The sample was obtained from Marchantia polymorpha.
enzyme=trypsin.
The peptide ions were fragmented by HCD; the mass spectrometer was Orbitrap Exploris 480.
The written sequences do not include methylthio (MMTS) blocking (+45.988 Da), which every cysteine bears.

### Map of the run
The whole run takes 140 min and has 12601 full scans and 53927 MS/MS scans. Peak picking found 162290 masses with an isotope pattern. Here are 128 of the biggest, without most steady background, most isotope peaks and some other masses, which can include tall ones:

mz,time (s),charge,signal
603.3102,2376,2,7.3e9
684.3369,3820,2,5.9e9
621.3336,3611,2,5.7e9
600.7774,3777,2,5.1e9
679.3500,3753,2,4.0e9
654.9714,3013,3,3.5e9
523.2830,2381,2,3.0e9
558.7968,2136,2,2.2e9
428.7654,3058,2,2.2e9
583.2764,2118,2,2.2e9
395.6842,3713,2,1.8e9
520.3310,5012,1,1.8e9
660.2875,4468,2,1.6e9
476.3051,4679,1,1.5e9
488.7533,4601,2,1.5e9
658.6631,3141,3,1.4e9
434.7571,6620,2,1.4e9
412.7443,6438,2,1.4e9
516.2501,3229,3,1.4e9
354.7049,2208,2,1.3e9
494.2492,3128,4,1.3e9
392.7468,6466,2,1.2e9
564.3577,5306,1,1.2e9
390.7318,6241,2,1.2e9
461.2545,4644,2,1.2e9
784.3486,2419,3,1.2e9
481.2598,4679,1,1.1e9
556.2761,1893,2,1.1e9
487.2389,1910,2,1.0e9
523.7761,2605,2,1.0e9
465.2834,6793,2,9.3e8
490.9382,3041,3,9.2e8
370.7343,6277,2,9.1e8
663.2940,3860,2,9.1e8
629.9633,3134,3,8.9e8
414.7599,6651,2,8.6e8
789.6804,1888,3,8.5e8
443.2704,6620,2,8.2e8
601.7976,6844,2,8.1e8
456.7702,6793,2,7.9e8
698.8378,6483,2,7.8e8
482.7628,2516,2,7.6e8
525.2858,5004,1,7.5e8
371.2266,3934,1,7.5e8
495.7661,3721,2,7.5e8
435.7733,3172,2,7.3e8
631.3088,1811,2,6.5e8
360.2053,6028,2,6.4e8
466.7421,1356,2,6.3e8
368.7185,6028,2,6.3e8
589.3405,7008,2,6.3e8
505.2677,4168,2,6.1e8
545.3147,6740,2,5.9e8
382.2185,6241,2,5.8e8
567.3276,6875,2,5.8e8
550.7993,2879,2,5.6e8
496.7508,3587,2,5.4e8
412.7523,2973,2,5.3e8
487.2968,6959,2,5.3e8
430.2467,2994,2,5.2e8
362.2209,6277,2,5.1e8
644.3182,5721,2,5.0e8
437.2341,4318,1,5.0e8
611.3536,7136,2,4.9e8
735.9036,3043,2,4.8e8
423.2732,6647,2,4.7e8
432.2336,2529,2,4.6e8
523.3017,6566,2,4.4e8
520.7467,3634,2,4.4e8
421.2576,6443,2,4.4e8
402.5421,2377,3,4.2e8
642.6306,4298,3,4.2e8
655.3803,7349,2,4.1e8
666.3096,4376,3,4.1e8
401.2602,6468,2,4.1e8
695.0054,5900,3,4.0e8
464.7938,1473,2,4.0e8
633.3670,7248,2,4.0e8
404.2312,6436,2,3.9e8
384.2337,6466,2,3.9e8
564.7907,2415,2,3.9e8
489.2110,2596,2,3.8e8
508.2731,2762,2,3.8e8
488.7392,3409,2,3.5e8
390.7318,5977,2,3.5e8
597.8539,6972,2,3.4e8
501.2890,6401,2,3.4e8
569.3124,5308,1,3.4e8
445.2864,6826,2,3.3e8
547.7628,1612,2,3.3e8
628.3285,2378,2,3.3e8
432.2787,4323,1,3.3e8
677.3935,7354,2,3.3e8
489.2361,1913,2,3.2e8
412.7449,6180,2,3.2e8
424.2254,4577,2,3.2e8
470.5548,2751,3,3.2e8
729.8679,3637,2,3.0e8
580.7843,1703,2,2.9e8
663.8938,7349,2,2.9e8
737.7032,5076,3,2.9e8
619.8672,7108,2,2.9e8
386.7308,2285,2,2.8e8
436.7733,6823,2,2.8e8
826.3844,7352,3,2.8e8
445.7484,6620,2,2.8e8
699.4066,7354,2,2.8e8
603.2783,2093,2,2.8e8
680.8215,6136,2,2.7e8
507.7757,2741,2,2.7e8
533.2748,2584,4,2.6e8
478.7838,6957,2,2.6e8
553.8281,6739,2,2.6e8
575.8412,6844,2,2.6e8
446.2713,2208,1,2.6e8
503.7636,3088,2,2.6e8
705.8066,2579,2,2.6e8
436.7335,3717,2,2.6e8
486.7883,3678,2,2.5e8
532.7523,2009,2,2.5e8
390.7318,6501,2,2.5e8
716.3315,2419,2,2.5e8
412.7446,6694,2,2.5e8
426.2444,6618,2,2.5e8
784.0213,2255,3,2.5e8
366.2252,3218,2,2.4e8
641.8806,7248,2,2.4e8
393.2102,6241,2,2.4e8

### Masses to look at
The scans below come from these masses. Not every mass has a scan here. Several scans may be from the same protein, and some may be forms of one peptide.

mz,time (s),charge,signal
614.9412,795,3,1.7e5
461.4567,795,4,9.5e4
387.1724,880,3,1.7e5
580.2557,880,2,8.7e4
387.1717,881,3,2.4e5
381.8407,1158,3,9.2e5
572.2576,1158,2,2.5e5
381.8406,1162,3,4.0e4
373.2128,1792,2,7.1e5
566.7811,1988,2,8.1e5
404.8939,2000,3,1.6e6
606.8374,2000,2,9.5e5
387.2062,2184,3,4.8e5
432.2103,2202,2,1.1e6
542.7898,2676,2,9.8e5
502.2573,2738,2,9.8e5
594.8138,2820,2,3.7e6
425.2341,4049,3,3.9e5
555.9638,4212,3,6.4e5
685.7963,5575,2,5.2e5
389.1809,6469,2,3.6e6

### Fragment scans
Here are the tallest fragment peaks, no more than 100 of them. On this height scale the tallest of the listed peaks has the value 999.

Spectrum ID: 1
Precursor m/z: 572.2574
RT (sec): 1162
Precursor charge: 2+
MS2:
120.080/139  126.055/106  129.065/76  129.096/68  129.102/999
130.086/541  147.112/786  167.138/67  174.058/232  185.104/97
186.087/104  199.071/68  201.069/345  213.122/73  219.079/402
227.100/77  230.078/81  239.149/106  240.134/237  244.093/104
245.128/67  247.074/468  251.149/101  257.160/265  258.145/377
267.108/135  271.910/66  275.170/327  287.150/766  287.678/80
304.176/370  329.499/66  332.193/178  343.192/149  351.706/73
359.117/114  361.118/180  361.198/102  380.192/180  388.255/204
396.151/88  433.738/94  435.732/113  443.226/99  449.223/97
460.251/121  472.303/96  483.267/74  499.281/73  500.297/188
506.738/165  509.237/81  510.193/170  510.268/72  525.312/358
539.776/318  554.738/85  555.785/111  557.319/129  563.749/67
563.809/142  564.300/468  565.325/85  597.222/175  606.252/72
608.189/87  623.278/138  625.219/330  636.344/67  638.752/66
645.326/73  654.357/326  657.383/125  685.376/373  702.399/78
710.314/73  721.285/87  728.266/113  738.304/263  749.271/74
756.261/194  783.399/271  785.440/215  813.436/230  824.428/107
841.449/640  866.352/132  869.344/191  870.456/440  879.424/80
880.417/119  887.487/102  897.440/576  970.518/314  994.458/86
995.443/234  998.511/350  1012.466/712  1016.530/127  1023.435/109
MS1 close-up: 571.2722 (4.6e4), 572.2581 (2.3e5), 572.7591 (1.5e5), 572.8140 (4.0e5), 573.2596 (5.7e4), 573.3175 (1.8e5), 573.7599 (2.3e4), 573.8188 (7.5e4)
What each peak is: y1 = 147.112, y2 = 275.170, y3 = 388.255, y4 = 525.312, y5 = 654.357, y6 = 783.399, y7 = 897.440, y7^2 = 449.223, y8 = 1012.466, y8^2 = 506.738, b2 = 247.074, b3 = 361.118, b6 = 756.261, b7 = 869.344, y1-H2O = 129.102, y1-NH3 = 130.086, y2-H2O = 257.160, y2-NH3 = 258.145, y5-H2O = 636.344, y7-H2O = 879.424, y7-NH3 = 880.417, y8-H2O = 994.458, y8-NH3 = 995.443, a2 = 219.079, a6 = 728.266, precursor-NH3^2 = 563.749, int. DNE = 359.117, int. EHL = 380.192, int. EEH = 396.151, int. EEHL = 509.237, int. NEEH = 510.193
Best candidate: MDNEEHLQK (confidence 0.99)
Protein: non-specific serine/threonine protein kinase (AXG93_3052s1160, A0A176WKW2)
Apparently also in the isolation window: FRPVGQQGQK, 2+, precursor 572.81. Ions: b2 = 304.176, y3 = 332.193, y4 = 460.251, b4 = 500.297, b5 = 557.319, y6 = 645.326, b6 = 685.376, b7 = 813.436, y8 = 841.449, b8 = 870.456, b9 = 998.511

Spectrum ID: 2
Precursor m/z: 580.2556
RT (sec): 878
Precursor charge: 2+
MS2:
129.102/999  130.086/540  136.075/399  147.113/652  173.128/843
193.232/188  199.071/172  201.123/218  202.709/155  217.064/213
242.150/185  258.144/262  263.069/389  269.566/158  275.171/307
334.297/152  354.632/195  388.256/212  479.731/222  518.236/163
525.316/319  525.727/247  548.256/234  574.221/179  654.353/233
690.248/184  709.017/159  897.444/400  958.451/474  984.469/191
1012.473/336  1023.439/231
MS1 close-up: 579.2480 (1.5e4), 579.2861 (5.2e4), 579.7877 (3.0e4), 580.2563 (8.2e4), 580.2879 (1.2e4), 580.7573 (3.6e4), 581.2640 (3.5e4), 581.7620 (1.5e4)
Relative to scan 1, this peptide measures about 16.00 Da heavier. The peaks in common include scan 1's y1, y2, y3, y4, y5, y7 and y8. Moved by the same mass: that scan's b2 to 263.069.
What each peak is: y1 = 147.113, y2 = 275.171, y3 = 388.256, y4 = 525.316, y5 = 654.353, y7 = 897.444, y8 = 1012.473, b2 = 263.069, y1-H2O = 129.102, y1-NH3 = 130.086, y2-NH3 = 258.144, b2-CH4SO = 199.071, precursor-CH4SO^2 = 548.256
Best candidate: M[Oxidation]DNEEHLQK (confidence 0.99)
Protein: non-specific serine/threonine protein kinase (AXG93_3052s1160, A0A176WKW2)

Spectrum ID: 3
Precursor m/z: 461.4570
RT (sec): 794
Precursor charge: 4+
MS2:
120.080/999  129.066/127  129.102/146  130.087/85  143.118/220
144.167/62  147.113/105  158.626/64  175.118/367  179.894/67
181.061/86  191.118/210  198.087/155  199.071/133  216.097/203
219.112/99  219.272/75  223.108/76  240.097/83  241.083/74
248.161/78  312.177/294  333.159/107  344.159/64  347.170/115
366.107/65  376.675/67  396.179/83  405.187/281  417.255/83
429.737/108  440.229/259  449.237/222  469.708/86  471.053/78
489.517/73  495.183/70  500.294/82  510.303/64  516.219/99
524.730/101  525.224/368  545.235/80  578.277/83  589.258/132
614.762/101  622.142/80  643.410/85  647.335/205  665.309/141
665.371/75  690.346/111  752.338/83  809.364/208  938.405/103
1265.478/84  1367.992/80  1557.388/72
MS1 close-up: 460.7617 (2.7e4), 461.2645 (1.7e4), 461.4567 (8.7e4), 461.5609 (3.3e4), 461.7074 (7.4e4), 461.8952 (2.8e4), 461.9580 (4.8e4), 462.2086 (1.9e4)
What each peak is: y1 = 175.118, y2 = 312.177, y3 = 449.237, y4 = 578.277, y5 = 665.309, y5^2 = 333.159, y6 = 752.338, y6^2 = 376.675, y7 = 809.364, y7^2 = 405.187, y8 = 938.405, y8^2 = 469.708, b2 = 219.112, b3 = 347.170, y7-H2O^2 = 396.179, y9-H2O^2 = 524.730, y9-NH3^2 = 525.224, y10-NH3^2 = 589.258, b5-NH3 = 545.235, a2 = 191.118, int. QS-H2O = 198.087, int. QS = 216.097, immonium F = 120.080
Best candidate: FAQSQSQQEGSSEHHR (confidence 0.99)
Protein: Survival protein SurE-like phosphatase/nucleotidase domain-containing protein (AXG93_2931s1500, A0A176VVX2)

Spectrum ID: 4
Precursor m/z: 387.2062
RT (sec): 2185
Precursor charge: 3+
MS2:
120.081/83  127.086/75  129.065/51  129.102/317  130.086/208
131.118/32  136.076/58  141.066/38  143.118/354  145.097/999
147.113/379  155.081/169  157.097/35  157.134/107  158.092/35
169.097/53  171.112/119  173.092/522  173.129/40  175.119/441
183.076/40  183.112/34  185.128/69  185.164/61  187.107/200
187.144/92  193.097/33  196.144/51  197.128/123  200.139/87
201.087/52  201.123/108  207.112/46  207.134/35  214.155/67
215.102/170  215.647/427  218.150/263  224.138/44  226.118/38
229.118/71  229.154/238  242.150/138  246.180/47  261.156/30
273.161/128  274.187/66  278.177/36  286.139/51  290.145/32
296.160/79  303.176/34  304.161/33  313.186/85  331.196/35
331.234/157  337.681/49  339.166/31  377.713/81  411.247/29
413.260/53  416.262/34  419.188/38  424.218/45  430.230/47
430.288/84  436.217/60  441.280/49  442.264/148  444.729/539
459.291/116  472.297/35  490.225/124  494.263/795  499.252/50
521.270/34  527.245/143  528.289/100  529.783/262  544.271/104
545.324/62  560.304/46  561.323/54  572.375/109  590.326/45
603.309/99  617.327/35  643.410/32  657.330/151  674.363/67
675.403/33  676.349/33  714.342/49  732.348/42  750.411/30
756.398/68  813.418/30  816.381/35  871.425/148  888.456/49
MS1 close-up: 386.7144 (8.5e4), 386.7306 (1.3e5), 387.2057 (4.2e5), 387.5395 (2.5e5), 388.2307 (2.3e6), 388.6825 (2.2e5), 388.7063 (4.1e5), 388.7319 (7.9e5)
What each peak is: y1 = 175.119, y3 = 430.288, y3^2 = 215.647, y4^2 = 273.161, y5 = 674.363, y5^2 = 337.681, y7 = 888.456, y7^2 = 444.729, y8^2 = 494.263, y9^2 = 529.783, b2 = 173.092, y1-NH3 = 158.092, y3-NH3 = 413.260, y3-NH3^2 = 207.134, y4-NH3 = 528.289, y5-NH3 = 657.330, y6-NH3 = 756.398, y7-NH3 = 871.425, y7-NH3^2 = 436.217, y9-NH3^2 = 521.270, b2-H2O = 155.081, a2 = 145.097, int. AV-CO = 143.118, int. AV = 171.112, int. VD-CO = 187.107, int. VE-CO = 201.123, int. VD = 215.102, int. VE = 229.118, int. AVD = 286.139
Best candidate: TAVDVEDVRR (confidence 0.99)
Protein: non-specific serine/threonine protein kinase (AXG93_3052s1160, A0A176WKW2)

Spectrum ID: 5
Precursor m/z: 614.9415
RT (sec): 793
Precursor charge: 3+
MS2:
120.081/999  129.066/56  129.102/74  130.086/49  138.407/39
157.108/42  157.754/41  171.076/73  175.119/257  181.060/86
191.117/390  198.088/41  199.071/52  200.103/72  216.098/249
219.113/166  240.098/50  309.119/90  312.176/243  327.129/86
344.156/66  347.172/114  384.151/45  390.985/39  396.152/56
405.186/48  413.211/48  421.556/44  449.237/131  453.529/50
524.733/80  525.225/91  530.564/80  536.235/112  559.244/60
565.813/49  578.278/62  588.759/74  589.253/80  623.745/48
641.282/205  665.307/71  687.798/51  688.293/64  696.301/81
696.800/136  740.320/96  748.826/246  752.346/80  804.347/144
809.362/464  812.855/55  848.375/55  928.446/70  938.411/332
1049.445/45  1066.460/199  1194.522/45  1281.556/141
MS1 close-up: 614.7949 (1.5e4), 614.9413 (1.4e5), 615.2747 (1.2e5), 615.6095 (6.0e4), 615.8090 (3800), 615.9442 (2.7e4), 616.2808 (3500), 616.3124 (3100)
Same neutral mass as scan 3, in a different charge state and at about the same time. Shared peaks include scan 3's y2, y3, y4, y5, y6, y7, y7^2 and y8.
What each peak is: y1 = 175.119, y2 = 312.176, y3 = 449.237, y4 = 578.278, y5 = 665.307, y6 = 752.346, y7 = 809.362, y7^2 = 405.186, y8 = 938.411, y9 = 1066.460, y10 = 1194.522, y11 = 1281.556, y11^2 = 641.282, y13^2 = 748.826, y14^2 = 812.855, y15^2 = 848.375, b2 = 219.113, b3 = 347.172, y1-H2O = 157.108, y9-NH3 = 1049.445, y9-H2O^2 = 524.733, y9-NH3^2 = 525.225, y10-H2O^2 = 588.759, y10-NH3^2 = 589.253, y12-H2O^2 = 696.301, y12-NH3^2 = 696.800, y13-NH3^2 = 740.320, y14-NH3^2 = 804.347, a2 = 191.117, int. QS-H2O = 198.088, int. AQ = 200.103, int. QS = 216.098, int. QSQ = 344.156, immonium F = 120.081
Best candidate: FAQSQSQQEGSSEHHR (confidence 0.99)
Protein: Survival protein SurE-like phosphatase/nucleotidase domain-containing protein (AXG93_2931s1500, A0A176VVX2)

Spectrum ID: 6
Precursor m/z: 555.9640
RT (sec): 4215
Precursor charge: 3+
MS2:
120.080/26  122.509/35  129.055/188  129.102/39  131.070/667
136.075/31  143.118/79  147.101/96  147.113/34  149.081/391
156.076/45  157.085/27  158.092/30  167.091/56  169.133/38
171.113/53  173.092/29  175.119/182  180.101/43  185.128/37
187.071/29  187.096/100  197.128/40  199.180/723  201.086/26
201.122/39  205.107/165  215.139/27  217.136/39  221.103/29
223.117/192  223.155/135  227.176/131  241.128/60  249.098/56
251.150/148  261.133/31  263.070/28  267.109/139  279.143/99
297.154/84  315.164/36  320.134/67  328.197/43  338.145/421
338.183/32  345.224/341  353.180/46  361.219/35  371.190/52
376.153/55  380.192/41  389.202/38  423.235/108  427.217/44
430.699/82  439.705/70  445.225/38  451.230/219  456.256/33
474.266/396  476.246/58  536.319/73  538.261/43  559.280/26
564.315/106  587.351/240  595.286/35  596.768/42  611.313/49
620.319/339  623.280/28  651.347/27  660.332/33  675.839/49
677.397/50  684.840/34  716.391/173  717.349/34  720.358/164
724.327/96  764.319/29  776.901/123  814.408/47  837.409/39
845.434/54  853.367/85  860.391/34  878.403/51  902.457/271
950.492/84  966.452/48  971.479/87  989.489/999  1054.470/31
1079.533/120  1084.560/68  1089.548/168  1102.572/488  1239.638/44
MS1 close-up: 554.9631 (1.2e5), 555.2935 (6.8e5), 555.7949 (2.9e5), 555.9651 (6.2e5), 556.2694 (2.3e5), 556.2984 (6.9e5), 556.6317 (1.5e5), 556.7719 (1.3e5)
What each peak is: y1 = 175.119, y3 = 345.224, y4 = 474.266, y5 = 587.351, y6 = 716.391, y7 = 845.434, y8 = 902.457, y9 = 989.489, y10 = 1102.572, y11 = 1239.638, y11^2 = 620.319, y12^2 = 684.840, y13^2 = 720.358, y14^2 = 776.901, b2 = 227.176, b5 = 564.315, b6 = 677.397, b9 = 950.492, b10 = 1079.533, y1-NH3 = 158.092, y3-NH3 = 328.197, y4-H2O = 456.256, y9-H2O = 971.479, y10-H2O = 1084.560, y11-H2O^2 = 611.313, y12-H2O^2 = 675.839, a2 = 199.180, a5 = 536.319, int. GL-CO = 143.118, int. GL = 171.113, int. AE-CO = 173.092, int. IA = 185.128, int. GE = 187.071, int. AE = 201.086, int. LS = 201.122, int. HL-CO = 223.155, int. EH-H2O = 249.098, int. HL = 251.150, int. EH = 267.109, int. AEH-H2O = 320.134, int. AEH = 338.145, int. HLS = 338.183, int. EHL = 380.192, int. IAEH = 451.230
Best candidate: IIAEHLSGEEIEGLR (confidence 0.99)
Protein: non-specific serine/threonine protein kinase (AXG93_3052s1160, A0A176WKW2)

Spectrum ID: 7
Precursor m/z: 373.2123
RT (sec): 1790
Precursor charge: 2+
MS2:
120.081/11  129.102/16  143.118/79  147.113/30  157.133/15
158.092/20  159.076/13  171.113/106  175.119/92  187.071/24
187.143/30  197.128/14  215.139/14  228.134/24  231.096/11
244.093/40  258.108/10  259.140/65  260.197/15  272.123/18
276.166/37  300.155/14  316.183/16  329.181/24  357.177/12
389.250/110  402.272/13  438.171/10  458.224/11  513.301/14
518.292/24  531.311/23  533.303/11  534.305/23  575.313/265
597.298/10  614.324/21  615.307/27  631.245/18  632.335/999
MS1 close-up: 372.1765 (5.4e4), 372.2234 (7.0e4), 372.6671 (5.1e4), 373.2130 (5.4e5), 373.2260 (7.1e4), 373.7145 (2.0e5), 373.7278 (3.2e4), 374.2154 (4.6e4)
What each peak is: y1 = 175.119, y2 = 276.166, y3 = 389.250, y4 = 518.292, y5 = 575.313, y6 = 632.335, b2 = 171.113, b3 = 228.134, b4 = 357.177, y1-NH3 = 158.092, y2-NH3 = 259.140, y6-H2O = 614.324, y6-NH3 = 615.307, a2 = 143.118, a4 = 329.181, int. GE-CO = 159.076, int. GE = 187.071, int. IT-CO = 187.143, int. IT-H2O = 197.128, int. IT = 215.139, int. GGE = 244.093, int. GEI = 300.155
Best candidate: LGGEITR (confidence 0.99)
Protein: Fe/B12 periplasmic-binding domain-containing protein (AXG93_4316s1220, A0A176VRZ4)

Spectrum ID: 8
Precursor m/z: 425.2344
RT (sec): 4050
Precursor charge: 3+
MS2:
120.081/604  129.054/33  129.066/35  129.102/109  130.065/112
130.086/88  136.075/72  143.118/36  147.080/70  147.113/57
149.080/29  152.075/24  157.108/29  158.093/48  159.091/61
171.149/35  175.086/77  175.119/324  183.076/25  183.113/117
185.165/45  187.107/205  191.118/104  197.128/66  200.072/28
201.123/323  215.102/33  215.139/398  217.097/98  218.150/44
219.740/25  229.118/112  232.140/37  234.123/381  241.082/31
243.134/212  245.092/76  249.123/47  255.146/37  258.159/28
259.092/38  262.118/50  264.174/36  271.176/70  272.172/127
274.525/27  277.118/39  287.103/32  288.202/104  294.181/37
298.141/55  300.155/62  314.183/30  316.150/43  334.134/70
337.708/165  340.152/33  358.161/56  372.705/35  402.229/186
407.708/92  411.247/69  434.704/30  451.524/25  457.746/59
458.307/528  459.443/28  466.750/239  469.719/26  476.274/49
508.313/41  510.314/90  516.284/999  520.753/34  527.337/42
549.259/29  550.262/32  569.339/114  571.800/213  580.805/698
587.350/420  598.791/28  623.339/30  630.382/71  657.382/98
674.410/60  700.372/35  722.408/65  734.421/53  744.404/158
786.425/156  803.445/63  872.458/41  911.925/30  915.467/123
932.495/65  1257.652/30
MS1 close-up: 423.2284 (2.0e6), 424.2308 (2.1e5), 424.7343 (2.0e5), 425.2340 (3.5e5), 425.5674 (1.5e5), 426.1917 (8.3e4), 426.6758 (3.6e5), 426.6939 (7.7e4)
What each peak is: y1 = 175.119, y2 = 272.172, y4 = 527.337, y4^2 = 264.174, y5 = 674.410, y5^2 = 337.708, y6 = 803.445, y6^2 = 402.229, y7 = 932.495, y7^2 = 466.750, y8^2 = 516.284, y9^2 = 580.805, b2 = 243.134, y1-H2O = 157.108, y1-NH3 = 158.093, y2-NH3 = 255.146, y3-NH3 = 411.247, y4-NH3 = 510.314, y5-NH3 = 657.382, y6-NH3 = 786.425, y7-NH3 = 915.467, y7-H2O^2 = 457.746, y9-H2O^2 = 571.800, a2 = 215.139, int. EV-CO = 201.123, int. EV = 229.118, int. EE-H2O = 241.082, int. EF-CO = 249.123, int. EE = 259.092, int. EF = 277.118, int. EVE-H2O = 340.152, int. EVE = 358.161, immonium F = 120.081
Best candidate: LEVEEFVRPR (confidence 0.99)
Protein: Ubiquitin carboxyl-terminal hydrolase (AXG93_2381s1230, A0A176VP45)

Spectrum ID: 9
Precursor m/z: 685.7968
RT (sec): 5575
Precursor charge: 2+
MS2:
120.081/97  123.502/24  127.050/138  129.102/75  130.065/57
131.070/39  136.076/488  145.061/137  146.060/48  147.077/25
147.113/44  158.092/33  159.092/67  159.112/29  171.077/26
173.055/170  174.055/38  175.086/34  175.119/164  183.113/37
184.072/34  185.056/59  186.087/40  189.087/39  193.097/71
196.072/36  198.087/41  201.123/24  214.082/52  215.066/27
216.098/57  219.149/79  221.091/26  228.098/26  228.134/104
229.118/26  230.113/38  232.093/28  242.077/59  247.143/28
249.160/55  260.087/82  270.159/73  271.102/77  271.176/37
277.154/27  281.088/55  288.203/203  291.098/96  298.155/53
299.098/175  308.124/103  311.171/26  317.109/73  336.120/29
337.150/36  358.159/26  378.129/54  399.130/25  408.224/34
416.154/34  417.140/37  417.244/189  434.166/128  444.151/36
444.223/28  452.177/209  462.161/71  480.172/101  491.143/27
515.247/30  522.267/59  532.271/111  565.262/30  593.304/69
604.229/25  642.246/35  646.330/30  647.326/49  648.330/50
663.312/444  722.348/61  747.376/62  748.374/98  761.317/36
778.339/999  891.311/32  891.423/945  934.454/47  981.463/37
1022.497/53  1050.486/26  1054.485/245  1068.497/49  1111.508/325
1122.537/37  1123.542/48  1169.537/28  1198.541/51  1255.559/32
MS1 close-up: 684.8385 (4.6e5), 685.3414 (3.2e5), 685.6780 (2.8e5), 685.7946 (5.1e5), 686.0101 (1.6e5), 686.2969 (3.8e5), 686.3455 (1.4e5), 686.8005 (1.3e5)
What each peak is: y1 = 175.119, y2 = 288.203, y3 = 417.244, y4 = 532.271, y5 = 663.312, y6 = 778.339, y7 = 891.423, y8 = 1054.485, y9 = 1111.508, y10 = 1198.541, y11 = 1255.559, b2 = 173.055, b3 = 260.087, b4 = 317.109, b5 = 480.172, y1-NH3 = 158.092, y2-NH3 = 271.176, y4-NH3 = 515.247, y6-NH3 = 761.317, b3-H2O = 242.077, b4-H2O = 299.098, b5-H2O = 462.161, a2 = 145.061, a3 = 232.093, a5 = 452.177, int. GY-CO = 193.097, int. ID-CO = 201.123, int. GY = 221.091, int. ID = 229.118, int. YI-CO = 249.160, int. YI = 277.154, int. SGY = 308.124, int. DEL = 358.159, int. DMDE = 491.143, immonium Y = 136.076
Best candidate: N[Deamidated]GSGYIDMDELR (confidence 0.99)
Protein: non-specific serine/threonine protein kinase (AXG93_3052s1160, A0A176WKW2)

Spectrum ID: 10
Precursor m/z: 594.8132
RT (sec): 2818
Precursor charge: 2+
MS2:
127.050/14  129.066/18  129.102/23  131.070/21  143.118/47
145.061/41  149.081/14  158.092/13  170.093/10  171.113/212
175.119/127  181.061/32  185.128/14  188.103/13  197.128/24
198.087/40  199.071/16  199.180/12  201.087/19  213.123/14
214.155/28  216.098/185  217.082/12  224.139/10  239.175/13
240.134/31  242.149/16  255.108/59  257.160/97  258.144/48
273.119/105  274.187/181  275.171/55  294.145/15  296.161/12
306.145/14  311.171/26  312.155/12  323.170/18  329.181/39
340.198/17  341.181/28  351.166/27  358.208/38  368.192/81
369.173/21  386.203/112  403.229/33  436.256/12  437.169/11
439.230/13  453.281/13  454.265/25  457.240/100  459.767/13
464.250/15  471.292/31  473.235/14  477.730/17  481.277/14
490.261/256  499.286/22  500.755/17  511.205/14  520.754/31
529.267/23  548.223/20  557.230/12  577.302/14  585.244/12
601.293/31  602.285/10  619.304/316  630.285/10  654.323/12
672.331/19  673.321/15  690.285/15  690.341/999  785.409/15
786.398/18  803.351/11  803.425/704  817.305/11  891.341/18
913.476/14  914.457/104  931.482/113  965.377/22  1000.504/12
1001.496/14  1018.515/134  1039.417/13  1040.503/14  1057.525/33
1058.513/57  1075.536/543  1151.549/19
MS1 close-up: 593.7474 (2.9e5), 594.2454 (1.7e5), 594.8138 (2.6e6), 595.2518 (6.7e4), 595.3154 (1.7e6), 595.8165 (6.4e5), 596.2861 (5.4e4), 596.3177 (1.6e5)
What each peak is: y1 = 175.119, y2 = 274.187, y3 = 403.229, y4 = 490.261, y5 = 619.304, y6 = 690.341, y7 = 803.425, y8 = 931.482, y9 = 1018.515, y10 = 1075.536, b2 = 171.113, b3 = 258.144, b4 = 386.203, b5 = 499.286, b8 = 786.398, y1-NH3 = 158.092, y2-NH3 = 257.160, y4-NH3 = 473.235, y5-H2O = 601.293, y6-H2O = 672.331, y7-H2O = 785.409, y8-H2O = 913.476, y8-NH3 = 914.457, y8-H2O^2 = 457.240, y9-H2O = 1000.504, y9-NH3 = 1001.496, y9-H2O^2 = 500.755, y10-H2O = 1057.525, y10-NH3 = 1058.513, y10-H2O^2 = 529.267, b3-H2O = 240.134, b4-H2O = 368.192, b4-NH3 = 369.173, b5-H2O = 481.277, a2 = 143.118, a4 = 358.208, a5 = 471.292, int. GS-H2O = 127.050, int. GS = 145.061, int. LA = 185.128, int. SQ-CO = 188.103, int. SQ-H2O = 198.087, int. ES-H2O = 199.071, int. AE = 201.087, int. QL-CO = 214.155, int. SQ = 216.098, int. ES = 217.082, int. QL = 242.149, int. GSQ-H2O = 255.108, int. GSQ = 273.119, int. SQL-H2O = 311.171, int. SQL = 329.181
Best candidate: IGSQLAESEVR (confidence 0.99)
Protein: non-specific serine/threonine protein kinase (AXG93_3052s1160, A0A176WKW2)

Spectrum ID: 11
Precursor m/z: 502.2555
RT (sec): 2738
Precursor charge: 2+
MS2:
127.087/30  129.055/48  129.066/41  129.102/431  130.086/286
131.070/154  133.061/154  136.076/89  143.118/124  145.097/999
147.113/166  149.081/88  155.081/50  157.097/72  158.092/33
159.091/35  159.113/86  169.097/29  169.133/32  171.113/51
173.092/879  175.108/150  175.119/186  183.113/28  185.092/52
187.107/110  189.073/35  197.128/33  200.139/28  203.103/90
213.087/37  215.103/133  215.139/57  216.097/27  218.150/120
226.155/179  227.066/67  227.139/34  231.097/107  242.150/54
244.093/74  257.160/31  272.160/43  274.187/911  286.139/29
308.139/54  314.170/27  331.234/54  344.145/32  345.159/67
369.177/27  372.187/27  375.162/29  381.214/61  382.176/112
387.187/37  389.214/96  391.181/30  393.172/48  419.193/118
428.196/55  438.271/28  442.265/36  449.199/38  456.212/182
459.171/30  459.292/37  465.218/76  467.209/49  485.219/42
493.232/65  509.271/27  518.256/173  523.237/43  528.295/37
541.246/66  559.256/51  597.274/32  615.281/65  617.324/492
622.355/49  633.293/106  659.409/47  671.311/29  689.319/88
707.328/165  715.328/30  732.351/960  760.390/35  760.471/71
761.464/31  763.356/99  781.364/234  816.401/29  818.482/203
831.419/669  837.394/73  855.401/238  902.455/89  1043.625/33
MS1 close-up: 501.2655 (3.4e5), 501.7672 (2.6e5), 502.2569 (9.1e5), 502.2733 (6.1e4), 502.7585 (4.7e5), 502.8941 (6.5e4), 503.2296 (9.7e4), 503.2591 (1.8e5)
Against scan 4, this peptide measures about 156.10 Da lighter. Recurring here: that scan's b2 and y1. Moved by the same mass: that scan's y3 to 274.187 (y2 here), y5 to 518.256 (y4 here), y7 to 732.351 (y6 here).
What each peak is: y1 = 175.119, y2 = 274.187, y3 = 389.214, y4 = 518.256, y5 = 617.324, y6 = 732.351, y7 = 831.419, y8 = 902.455, b2 = 173.092, b3 = 272.160, b4 = 387.187, y1-NH3 = 158.092, y2-NH3 = 257.160, y3-NH3 = 372.187, y6-NH3 = 715.328, b2-H2O = 155.081, b4-H2O = 369.177, a2 = 145.097, int. AV-CO = 143.118, int. AV = 171.113, int. VD-CO = 187.107, int. VD = 215.103, int. AVD = 286.139, int. VDV = 314.170, int. DVE = 344.145, int. DVED = 459.171
Best candidate: TAVDVEDVR (confidence 0.99)
Protein: non-specific serine/threonine protein kinase (AXG93_3052s1160, A0A176WKW2)

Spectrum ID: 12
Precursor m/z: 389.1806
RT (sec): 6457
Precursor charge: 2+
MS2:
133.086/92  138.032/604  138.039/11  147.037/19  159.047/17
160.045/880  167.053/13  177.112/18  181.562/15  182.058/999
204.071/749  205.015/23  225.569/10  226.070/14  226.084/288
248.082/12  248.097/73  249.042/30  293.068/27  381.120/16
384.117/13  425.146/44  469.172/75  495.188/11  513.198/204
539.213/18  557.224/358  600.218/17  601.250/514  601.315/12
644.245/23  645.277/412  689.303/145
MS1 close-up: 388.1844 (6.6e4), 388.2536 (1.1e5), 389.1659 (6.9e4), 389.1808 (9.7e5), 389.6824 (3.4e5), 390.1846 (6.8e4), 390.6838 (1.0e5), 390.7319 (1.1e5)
What each peak is: none
Best candidate: unassigned

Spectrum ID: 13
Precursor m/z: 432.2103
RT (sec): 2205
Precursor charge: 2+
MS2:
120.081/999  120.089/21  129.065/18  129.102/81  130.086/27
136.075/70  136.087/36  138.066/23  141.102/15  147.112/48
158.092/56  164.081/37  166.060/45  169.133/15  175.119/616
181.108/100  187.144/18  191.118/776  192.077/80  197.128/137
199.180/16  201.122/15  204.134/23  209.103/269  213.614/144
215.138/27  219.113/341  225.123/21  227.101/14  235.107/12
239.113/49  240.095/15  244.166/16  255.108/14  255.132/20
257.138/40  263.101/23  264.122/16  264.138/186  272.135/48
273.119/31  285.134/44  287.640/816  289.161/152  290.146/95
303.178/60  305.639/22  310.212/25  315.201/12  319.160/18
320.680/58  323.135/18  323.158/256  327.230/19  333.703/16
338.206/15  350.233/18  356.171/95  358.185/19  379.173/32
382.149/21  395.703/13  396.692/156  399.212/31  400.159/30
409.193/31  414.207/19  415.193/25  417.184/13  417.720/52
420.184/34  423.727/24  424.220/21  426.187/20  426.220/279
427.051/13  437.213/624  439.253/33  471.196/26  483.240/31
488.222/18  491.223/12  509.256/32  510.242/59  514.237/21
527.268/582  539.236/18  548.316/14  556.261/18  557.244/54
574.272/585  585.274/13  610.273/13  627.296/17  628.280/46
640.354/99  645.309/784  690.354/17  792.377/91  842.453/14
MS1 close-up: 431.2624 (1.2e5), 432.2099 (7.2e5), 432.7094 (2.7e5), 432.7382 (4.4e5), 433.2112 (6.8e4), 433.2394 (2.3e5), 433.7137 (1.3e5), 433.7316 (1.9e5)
What each peak is: y1 = 175.119, y3 = 437.213, y5 = 645.309, y5^2 = 323.158, y6 = 792.377, y6^2 = 396.692, b2 = 219.113, b3 = 290.146, b5 = 574.272, b5^2 = 287.640, y1-NH3 = 158.092, y2-H2O = 272.135, y2-NH3 = 273.119, y3-NH3 = 420.184, y4-NH3 = 557.244, y5-H2O = 627.296, y5-NH3 = 628.280, b5-H2O = 556.261, a2 = 191.118, int. AH-CO = 181.108, int. AH = 209.103, int. FD-CO = 235.107, int. HF-CO = 257.138, int. FD = 263.101, int. HF = 285.134, int. FAH = 356.171, int. HFD = 400.159, int. AHFD = 471.196, immonium F = 120.081
Best candidate: AFAHFDR (confidence 0.99)
Protein: non-specific serine/threonine protein kinase (AXG93_3052s1160, A0A176WKW2)

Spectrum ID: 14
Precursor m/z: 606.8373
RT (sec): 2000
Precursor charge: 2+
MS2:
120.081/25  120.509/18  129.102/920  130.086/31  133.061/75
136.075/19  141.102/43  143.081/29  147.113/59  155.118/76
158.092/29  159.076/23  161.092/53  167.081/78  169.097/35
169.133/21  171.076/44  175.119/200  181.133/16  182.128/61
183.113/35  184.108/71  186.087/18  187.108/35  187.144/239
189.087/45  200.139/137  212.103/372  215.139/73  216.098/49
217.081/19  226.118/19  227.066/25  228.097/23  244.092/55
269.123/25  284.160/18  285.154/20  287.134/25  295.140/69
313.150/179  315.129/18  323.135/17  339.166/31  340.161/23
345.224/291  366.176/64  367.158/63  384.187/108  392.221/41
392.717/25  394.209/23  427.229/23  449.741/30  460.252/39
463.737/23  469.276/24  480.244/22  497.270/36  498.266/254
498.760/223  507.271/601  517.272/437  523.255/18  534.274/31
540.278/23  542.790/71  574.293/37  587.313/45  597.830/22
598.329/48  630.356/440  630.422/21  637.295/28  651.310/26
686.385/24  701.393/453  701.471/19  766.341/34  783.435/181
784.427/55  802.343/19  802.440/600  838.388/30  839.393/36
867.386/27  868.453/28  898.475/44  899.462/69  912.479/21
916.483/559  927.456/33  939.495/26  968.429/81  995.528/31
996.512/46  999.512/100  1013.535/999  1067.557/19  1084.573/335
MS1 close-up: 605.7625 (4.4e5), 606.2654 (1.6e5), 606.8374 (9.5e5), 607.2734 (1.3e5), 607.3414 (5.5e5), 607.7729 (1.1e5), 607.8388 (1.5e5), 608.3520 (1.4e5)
What each peak is: y1 = 175.119, y3 = 345.224, y4 = 460.252, y5 = 517.272, y6 = 630.356, y7 = 701.393, y8 = 802.440, y9 = 916.483, y10 = 1013.535, y10^2 = 507.271, y11 = 1084.573, y11^2 = 542.790, b2 = 200.139, b9 = 868.453, b10 = 939.495, y1-NH3 = 158.092, y8-H2O = 784.427, y8-H2O^2 = 392.717, y9-H2O = 898.475, y9-NH3 = 899.462, y9-H2O^2 = 449.741, y10-H2O = 995.528, y10-NH3 = 996.512, y10-H2O^2 = 498.266, y10-NH3^2 = 498.760, y11-NH3^2 = 534.274, b2-H2O = 182.128, b2-NH3 = 183.113, b4-NH3 = 394.209, precursor-H2O^2 = 597.830, precursor-NH3^2 = 598.329, int. AP-CO = 141.102, int. AP = 169.097, int. PN-CO = 184.108, int. PN = 212.103, int. NT = 216.098, int. GDA = 244.092, int. NTA-H2O = 269.123, int. NTA = 287.134, int. PNT-H2O = 295.140, int. PNT = 313.150, int. APNT = 384.187, int. PNTAL = 497.270
Best candidate: KAPNTALGDAVR (confidence 0.99)
Protein: non-specific serine/threonine protein kinase (AXG93_3052s1160, A0A176WKW2)
Apparently also in the isolation window: TISEPVSQQPK, 2+, precursor 607.32. Ions: y1 = 147.113, b2 = 215.139, y5 = 587.313, y6 = 686.385, y7 = 783.435, y8 = 912.479, y9 = 999.512

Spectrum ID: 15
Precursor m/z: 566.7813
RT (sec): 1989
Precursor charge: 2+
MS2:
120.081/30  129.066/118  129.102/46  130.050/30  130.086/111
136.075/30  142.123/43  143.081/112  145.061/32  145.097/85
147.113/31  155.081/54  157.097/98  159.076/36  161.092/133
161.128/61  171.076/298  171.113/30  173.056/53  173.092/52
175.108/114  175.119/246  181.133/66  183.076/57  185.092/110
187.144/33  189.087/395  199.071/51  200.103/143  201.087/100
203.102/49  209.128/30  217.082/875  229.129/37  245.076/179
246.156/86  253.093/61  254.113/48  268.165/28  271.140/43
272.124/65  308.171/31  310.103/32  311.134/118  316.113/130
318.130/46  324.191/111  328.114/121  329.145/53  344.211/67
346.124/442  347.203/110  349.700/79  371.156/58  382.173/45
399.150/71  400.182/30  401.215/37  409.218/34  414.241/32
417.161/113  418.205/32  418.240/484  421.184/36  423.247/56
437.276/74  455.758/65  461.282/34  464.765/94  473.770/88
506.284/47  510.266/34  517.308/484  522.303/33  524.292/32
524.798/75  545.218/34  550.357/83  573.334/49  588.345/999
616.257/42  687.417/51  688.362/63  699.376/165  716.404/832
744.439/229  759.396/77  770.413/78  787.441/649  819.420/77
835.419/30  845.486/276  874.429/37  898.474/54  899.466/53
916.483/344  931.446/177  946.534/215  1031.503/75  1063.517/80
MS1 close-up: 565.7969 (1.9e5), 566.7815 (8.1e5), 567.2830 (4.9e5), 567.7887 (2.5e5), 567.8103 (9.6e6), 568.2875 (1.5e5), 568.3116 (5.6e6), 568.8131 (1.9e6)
What each peak is: y1 = 175.119, y2 = 246.156, y3 = 347.203, y4 = 418.240, y5 = 517.308, y6 = 588.345, y7 = 716.404, y8 = 787.441, y9 = 916.483, y10 = 1031.503, b2 = 217.082, b3 = 346.124, b4 = 417.161, b5 = 545.218, b6 = 616.257, y2-NH3 = 229.129, y4-NH3 = 401.215, y7-NH3 = 699.376, y7-H2O^2 = 349.700, y8-NH3 = 770.413, y9-H2O = 898.474, b2-H2O = 199.071, b3-H2O = 328.114, b4-H2O = 399.150, a2 = 189.087, a3 = 318.130, int. AT-CO = 145.097, int. AT-H2O = 155.081, int. AV = 171.113, int. AT = 173.092, int. EA-H2O = 183.076, int. AQ = 200.103, int. EA = 201.087, int. DE = 245.076, int. AQA = 271.140, int. EAQ-H2O = 311.134, int. DEA = 316.113, int. EAQ = 329.145, int. EAQA = 400.182
Best candidate: TDEAQAVATAR (confidence 0.99)
Protein: UBC core domain-containing protein (AXG93_2374s1250, A0A176WHM0)

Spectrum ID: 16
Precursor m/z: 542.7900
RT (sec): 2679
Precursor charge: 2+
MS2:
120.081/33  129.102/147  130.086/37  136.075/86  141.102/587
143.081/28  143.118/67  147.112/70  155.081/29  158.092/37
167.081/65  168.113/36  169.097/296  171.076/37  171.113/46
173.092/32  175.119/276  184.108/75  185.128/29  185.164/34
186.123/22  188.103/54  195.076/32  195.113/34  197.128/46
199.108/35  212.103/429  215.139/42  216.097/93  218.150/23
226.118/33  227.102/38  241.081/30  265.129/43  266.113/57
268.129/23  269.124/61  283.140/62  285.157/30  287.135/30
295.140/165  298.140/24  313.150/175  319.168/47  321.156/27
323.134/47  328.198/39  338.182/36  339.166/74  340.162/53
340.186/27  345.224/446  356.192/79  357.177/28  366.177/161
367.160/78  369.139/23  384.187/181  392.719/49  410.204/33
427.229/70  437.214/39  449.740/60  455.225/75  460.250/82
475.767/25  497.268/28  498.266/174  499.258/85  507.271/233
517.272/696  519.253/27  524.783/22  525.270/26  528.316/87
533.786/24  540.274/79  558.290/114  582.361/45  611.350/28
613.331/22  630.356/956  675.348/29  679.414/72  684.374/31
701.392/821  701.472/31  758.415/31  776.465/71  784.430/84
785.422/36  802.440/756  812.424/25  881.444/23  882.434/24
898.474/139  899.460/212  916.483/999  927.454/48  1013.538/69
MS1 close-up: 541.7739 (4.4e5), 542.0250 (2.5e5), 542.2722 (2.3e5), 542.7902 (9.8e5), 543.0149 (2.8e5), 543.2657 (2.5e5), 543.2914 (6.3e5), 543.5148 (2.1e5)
Relative to scan 14, the neutral mass is about 128.09 Da lighter. Recurring here: scan 14's y4, y5, y6, y7, y8, y9, y10 and y10^2.
What each peak is: y1 = 175.119, y3 = 345.224, y4 = 460.250, y5 = 517.272, y6 = 630.356, y7 = 701.392, y8 = 802.440, y9 = 916.483, y10 = 1013.538, y10^2 = 507.271, b2 = 169.097, b3 = 283.140, b4 = 384.187, b5 = 455.225, y1-NH3 = 158.092, y3-NH3 = 328.198, y5-H2O = 499.258, y6-NH3 = 613.331, y8-H2O = 784.430, y8-H2O^2 = 392.719, y9-H2O = 898.474, y9-NH3 = 899.460, y9-H2O^2 = 449.740, y10-H2O^2 = 498.266, b3-H2O = 265.129, b3-NH3 = 266.113, b4-H2O = 366.177, b4-NH3 = 367.160, b5-H2O = 437.214, a2 = 141.102, a4 = 356.192, a5 = 427.229, precursor-H2O^2 = 533.786, int. LG-CO = 143.118, int. TA-H2O = 155.081, int. LG = 171.113, int. TA = 173.092, int. PN-CO = 184.108, int. AL = 185.128, int. NT-CO = 188.103, int. PN = 212.103, int. NT = 216.097, int. NTA-H2O = 269.124, int. NTA = 287.135, int. PNT-H2O = 295.140, int. PNT = 313.150, int. ALGD = 357.177, int. PNTAL = 497.268
Best candidate: APNTALGDAVR (confidence 0.99)
Protein: non-specific serine/threonine protein kinase (AXG93_3052s1160, A0A176WKW2)

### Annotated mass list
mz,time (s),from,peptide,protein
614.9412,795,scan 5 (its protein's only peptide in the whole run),FAQSQSQQEGSSEHHR,Survival protein SurE-like phosphatase/nucleotidase domain-containing protein (A0A176VVX2) (rests on one peptide)
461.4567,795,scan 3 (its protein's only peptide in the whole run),FAQSQSQQEGSSEHHR,Survival protein SurE-like phosphatase/nucleotidase domain-containing protein (A0A176VVX2) (rests on one peptide)
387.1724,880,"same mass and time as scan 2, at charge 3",M[Oxidation]DNEEHLQK,non-specific serine/threonine protein kinase (A0A176WKW2)
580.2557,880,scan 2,M[Oxidation]DNEEHLQK,non-specific serine/threonine protein kinase (A0A176WKW2)
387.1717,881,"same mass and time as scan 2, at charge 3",M[Oxidation]DNEEHLQK,non-specific serine/threonine protein kinase (A0A176WKW2)
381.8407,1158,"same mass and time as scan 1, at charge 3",MDNEEHLQK,non-specific serine/threonine protein kinase (A0A176WKW2)
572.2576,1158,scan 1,MDNEEHLQK,non-specific serine/threonine protein kinase (A0A176WKW2)
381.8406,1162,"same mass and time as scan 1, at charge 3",MDNEEHLQK,non-specific serine/threonine protein kinase (A0A176WKW2)
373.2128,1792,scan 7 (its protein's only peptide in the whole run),LGGEITR,Fe/B12 periplasmic-binding domain-containing protein (A0A176VRZ4) (rests on one peptide)
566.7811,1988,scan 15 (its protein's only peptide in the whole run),TDEAQAVATAR,UBC core domain-containing protein (A0A176WHM0) (rests on one peptide)
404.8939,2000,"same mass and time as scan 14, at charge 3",KAPNTALGDAVR,non-specific serine/threonine protein kinase (A0A176WKW2)
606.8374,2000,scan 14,KAPNTALGDAVR,non-specific serine/threonine protein kinase (A0A176WKW2)
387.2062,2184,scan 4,TAVDVEDVRR,non-specific serine/threonine protein kinase (A0A176WKW2)
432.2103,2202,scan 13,AFAHFDR,non-specific serine/threonine protein kinase (A0A176WKW2)
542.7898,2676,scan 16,APNTALGDAVR,non-specific serine/threonine protein kinase (A0A176WKW2)
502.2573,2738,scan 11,TAVDVEDVR,non-specific serine/threonine protein kinase (A0A176WKW2)
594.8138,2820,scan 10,IGSQLAESEVR,non-specific serine/threonine protein kinase (A0A176WKW2)
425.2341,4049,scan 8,LEVEEFVRPR,Ubiquitin carboxyl-terminal hydrolase (A0A176VP45)
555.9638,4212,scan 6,IIAEHLSGEEIEGLR,non-specific serine/threonine protein kinase (A0A176WKW2)
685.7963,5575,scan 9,N[Deamidated]GSGYIDMDELR,non-specific serine/threonine protein kinase (A0A176WKW2)
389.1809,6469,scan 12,unknown,-

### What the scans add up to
- Scans 1, 2, 4, 6, 9, 10, 11, 13, 14 and 16: 9 peptides of non-specific serine/threonine protein kinase (AXG93_3052s1160, A0A176WKW2). These scans cover residues 181-190, 406-417, 436-450, 476-486 and 515-542 of its 623 residues.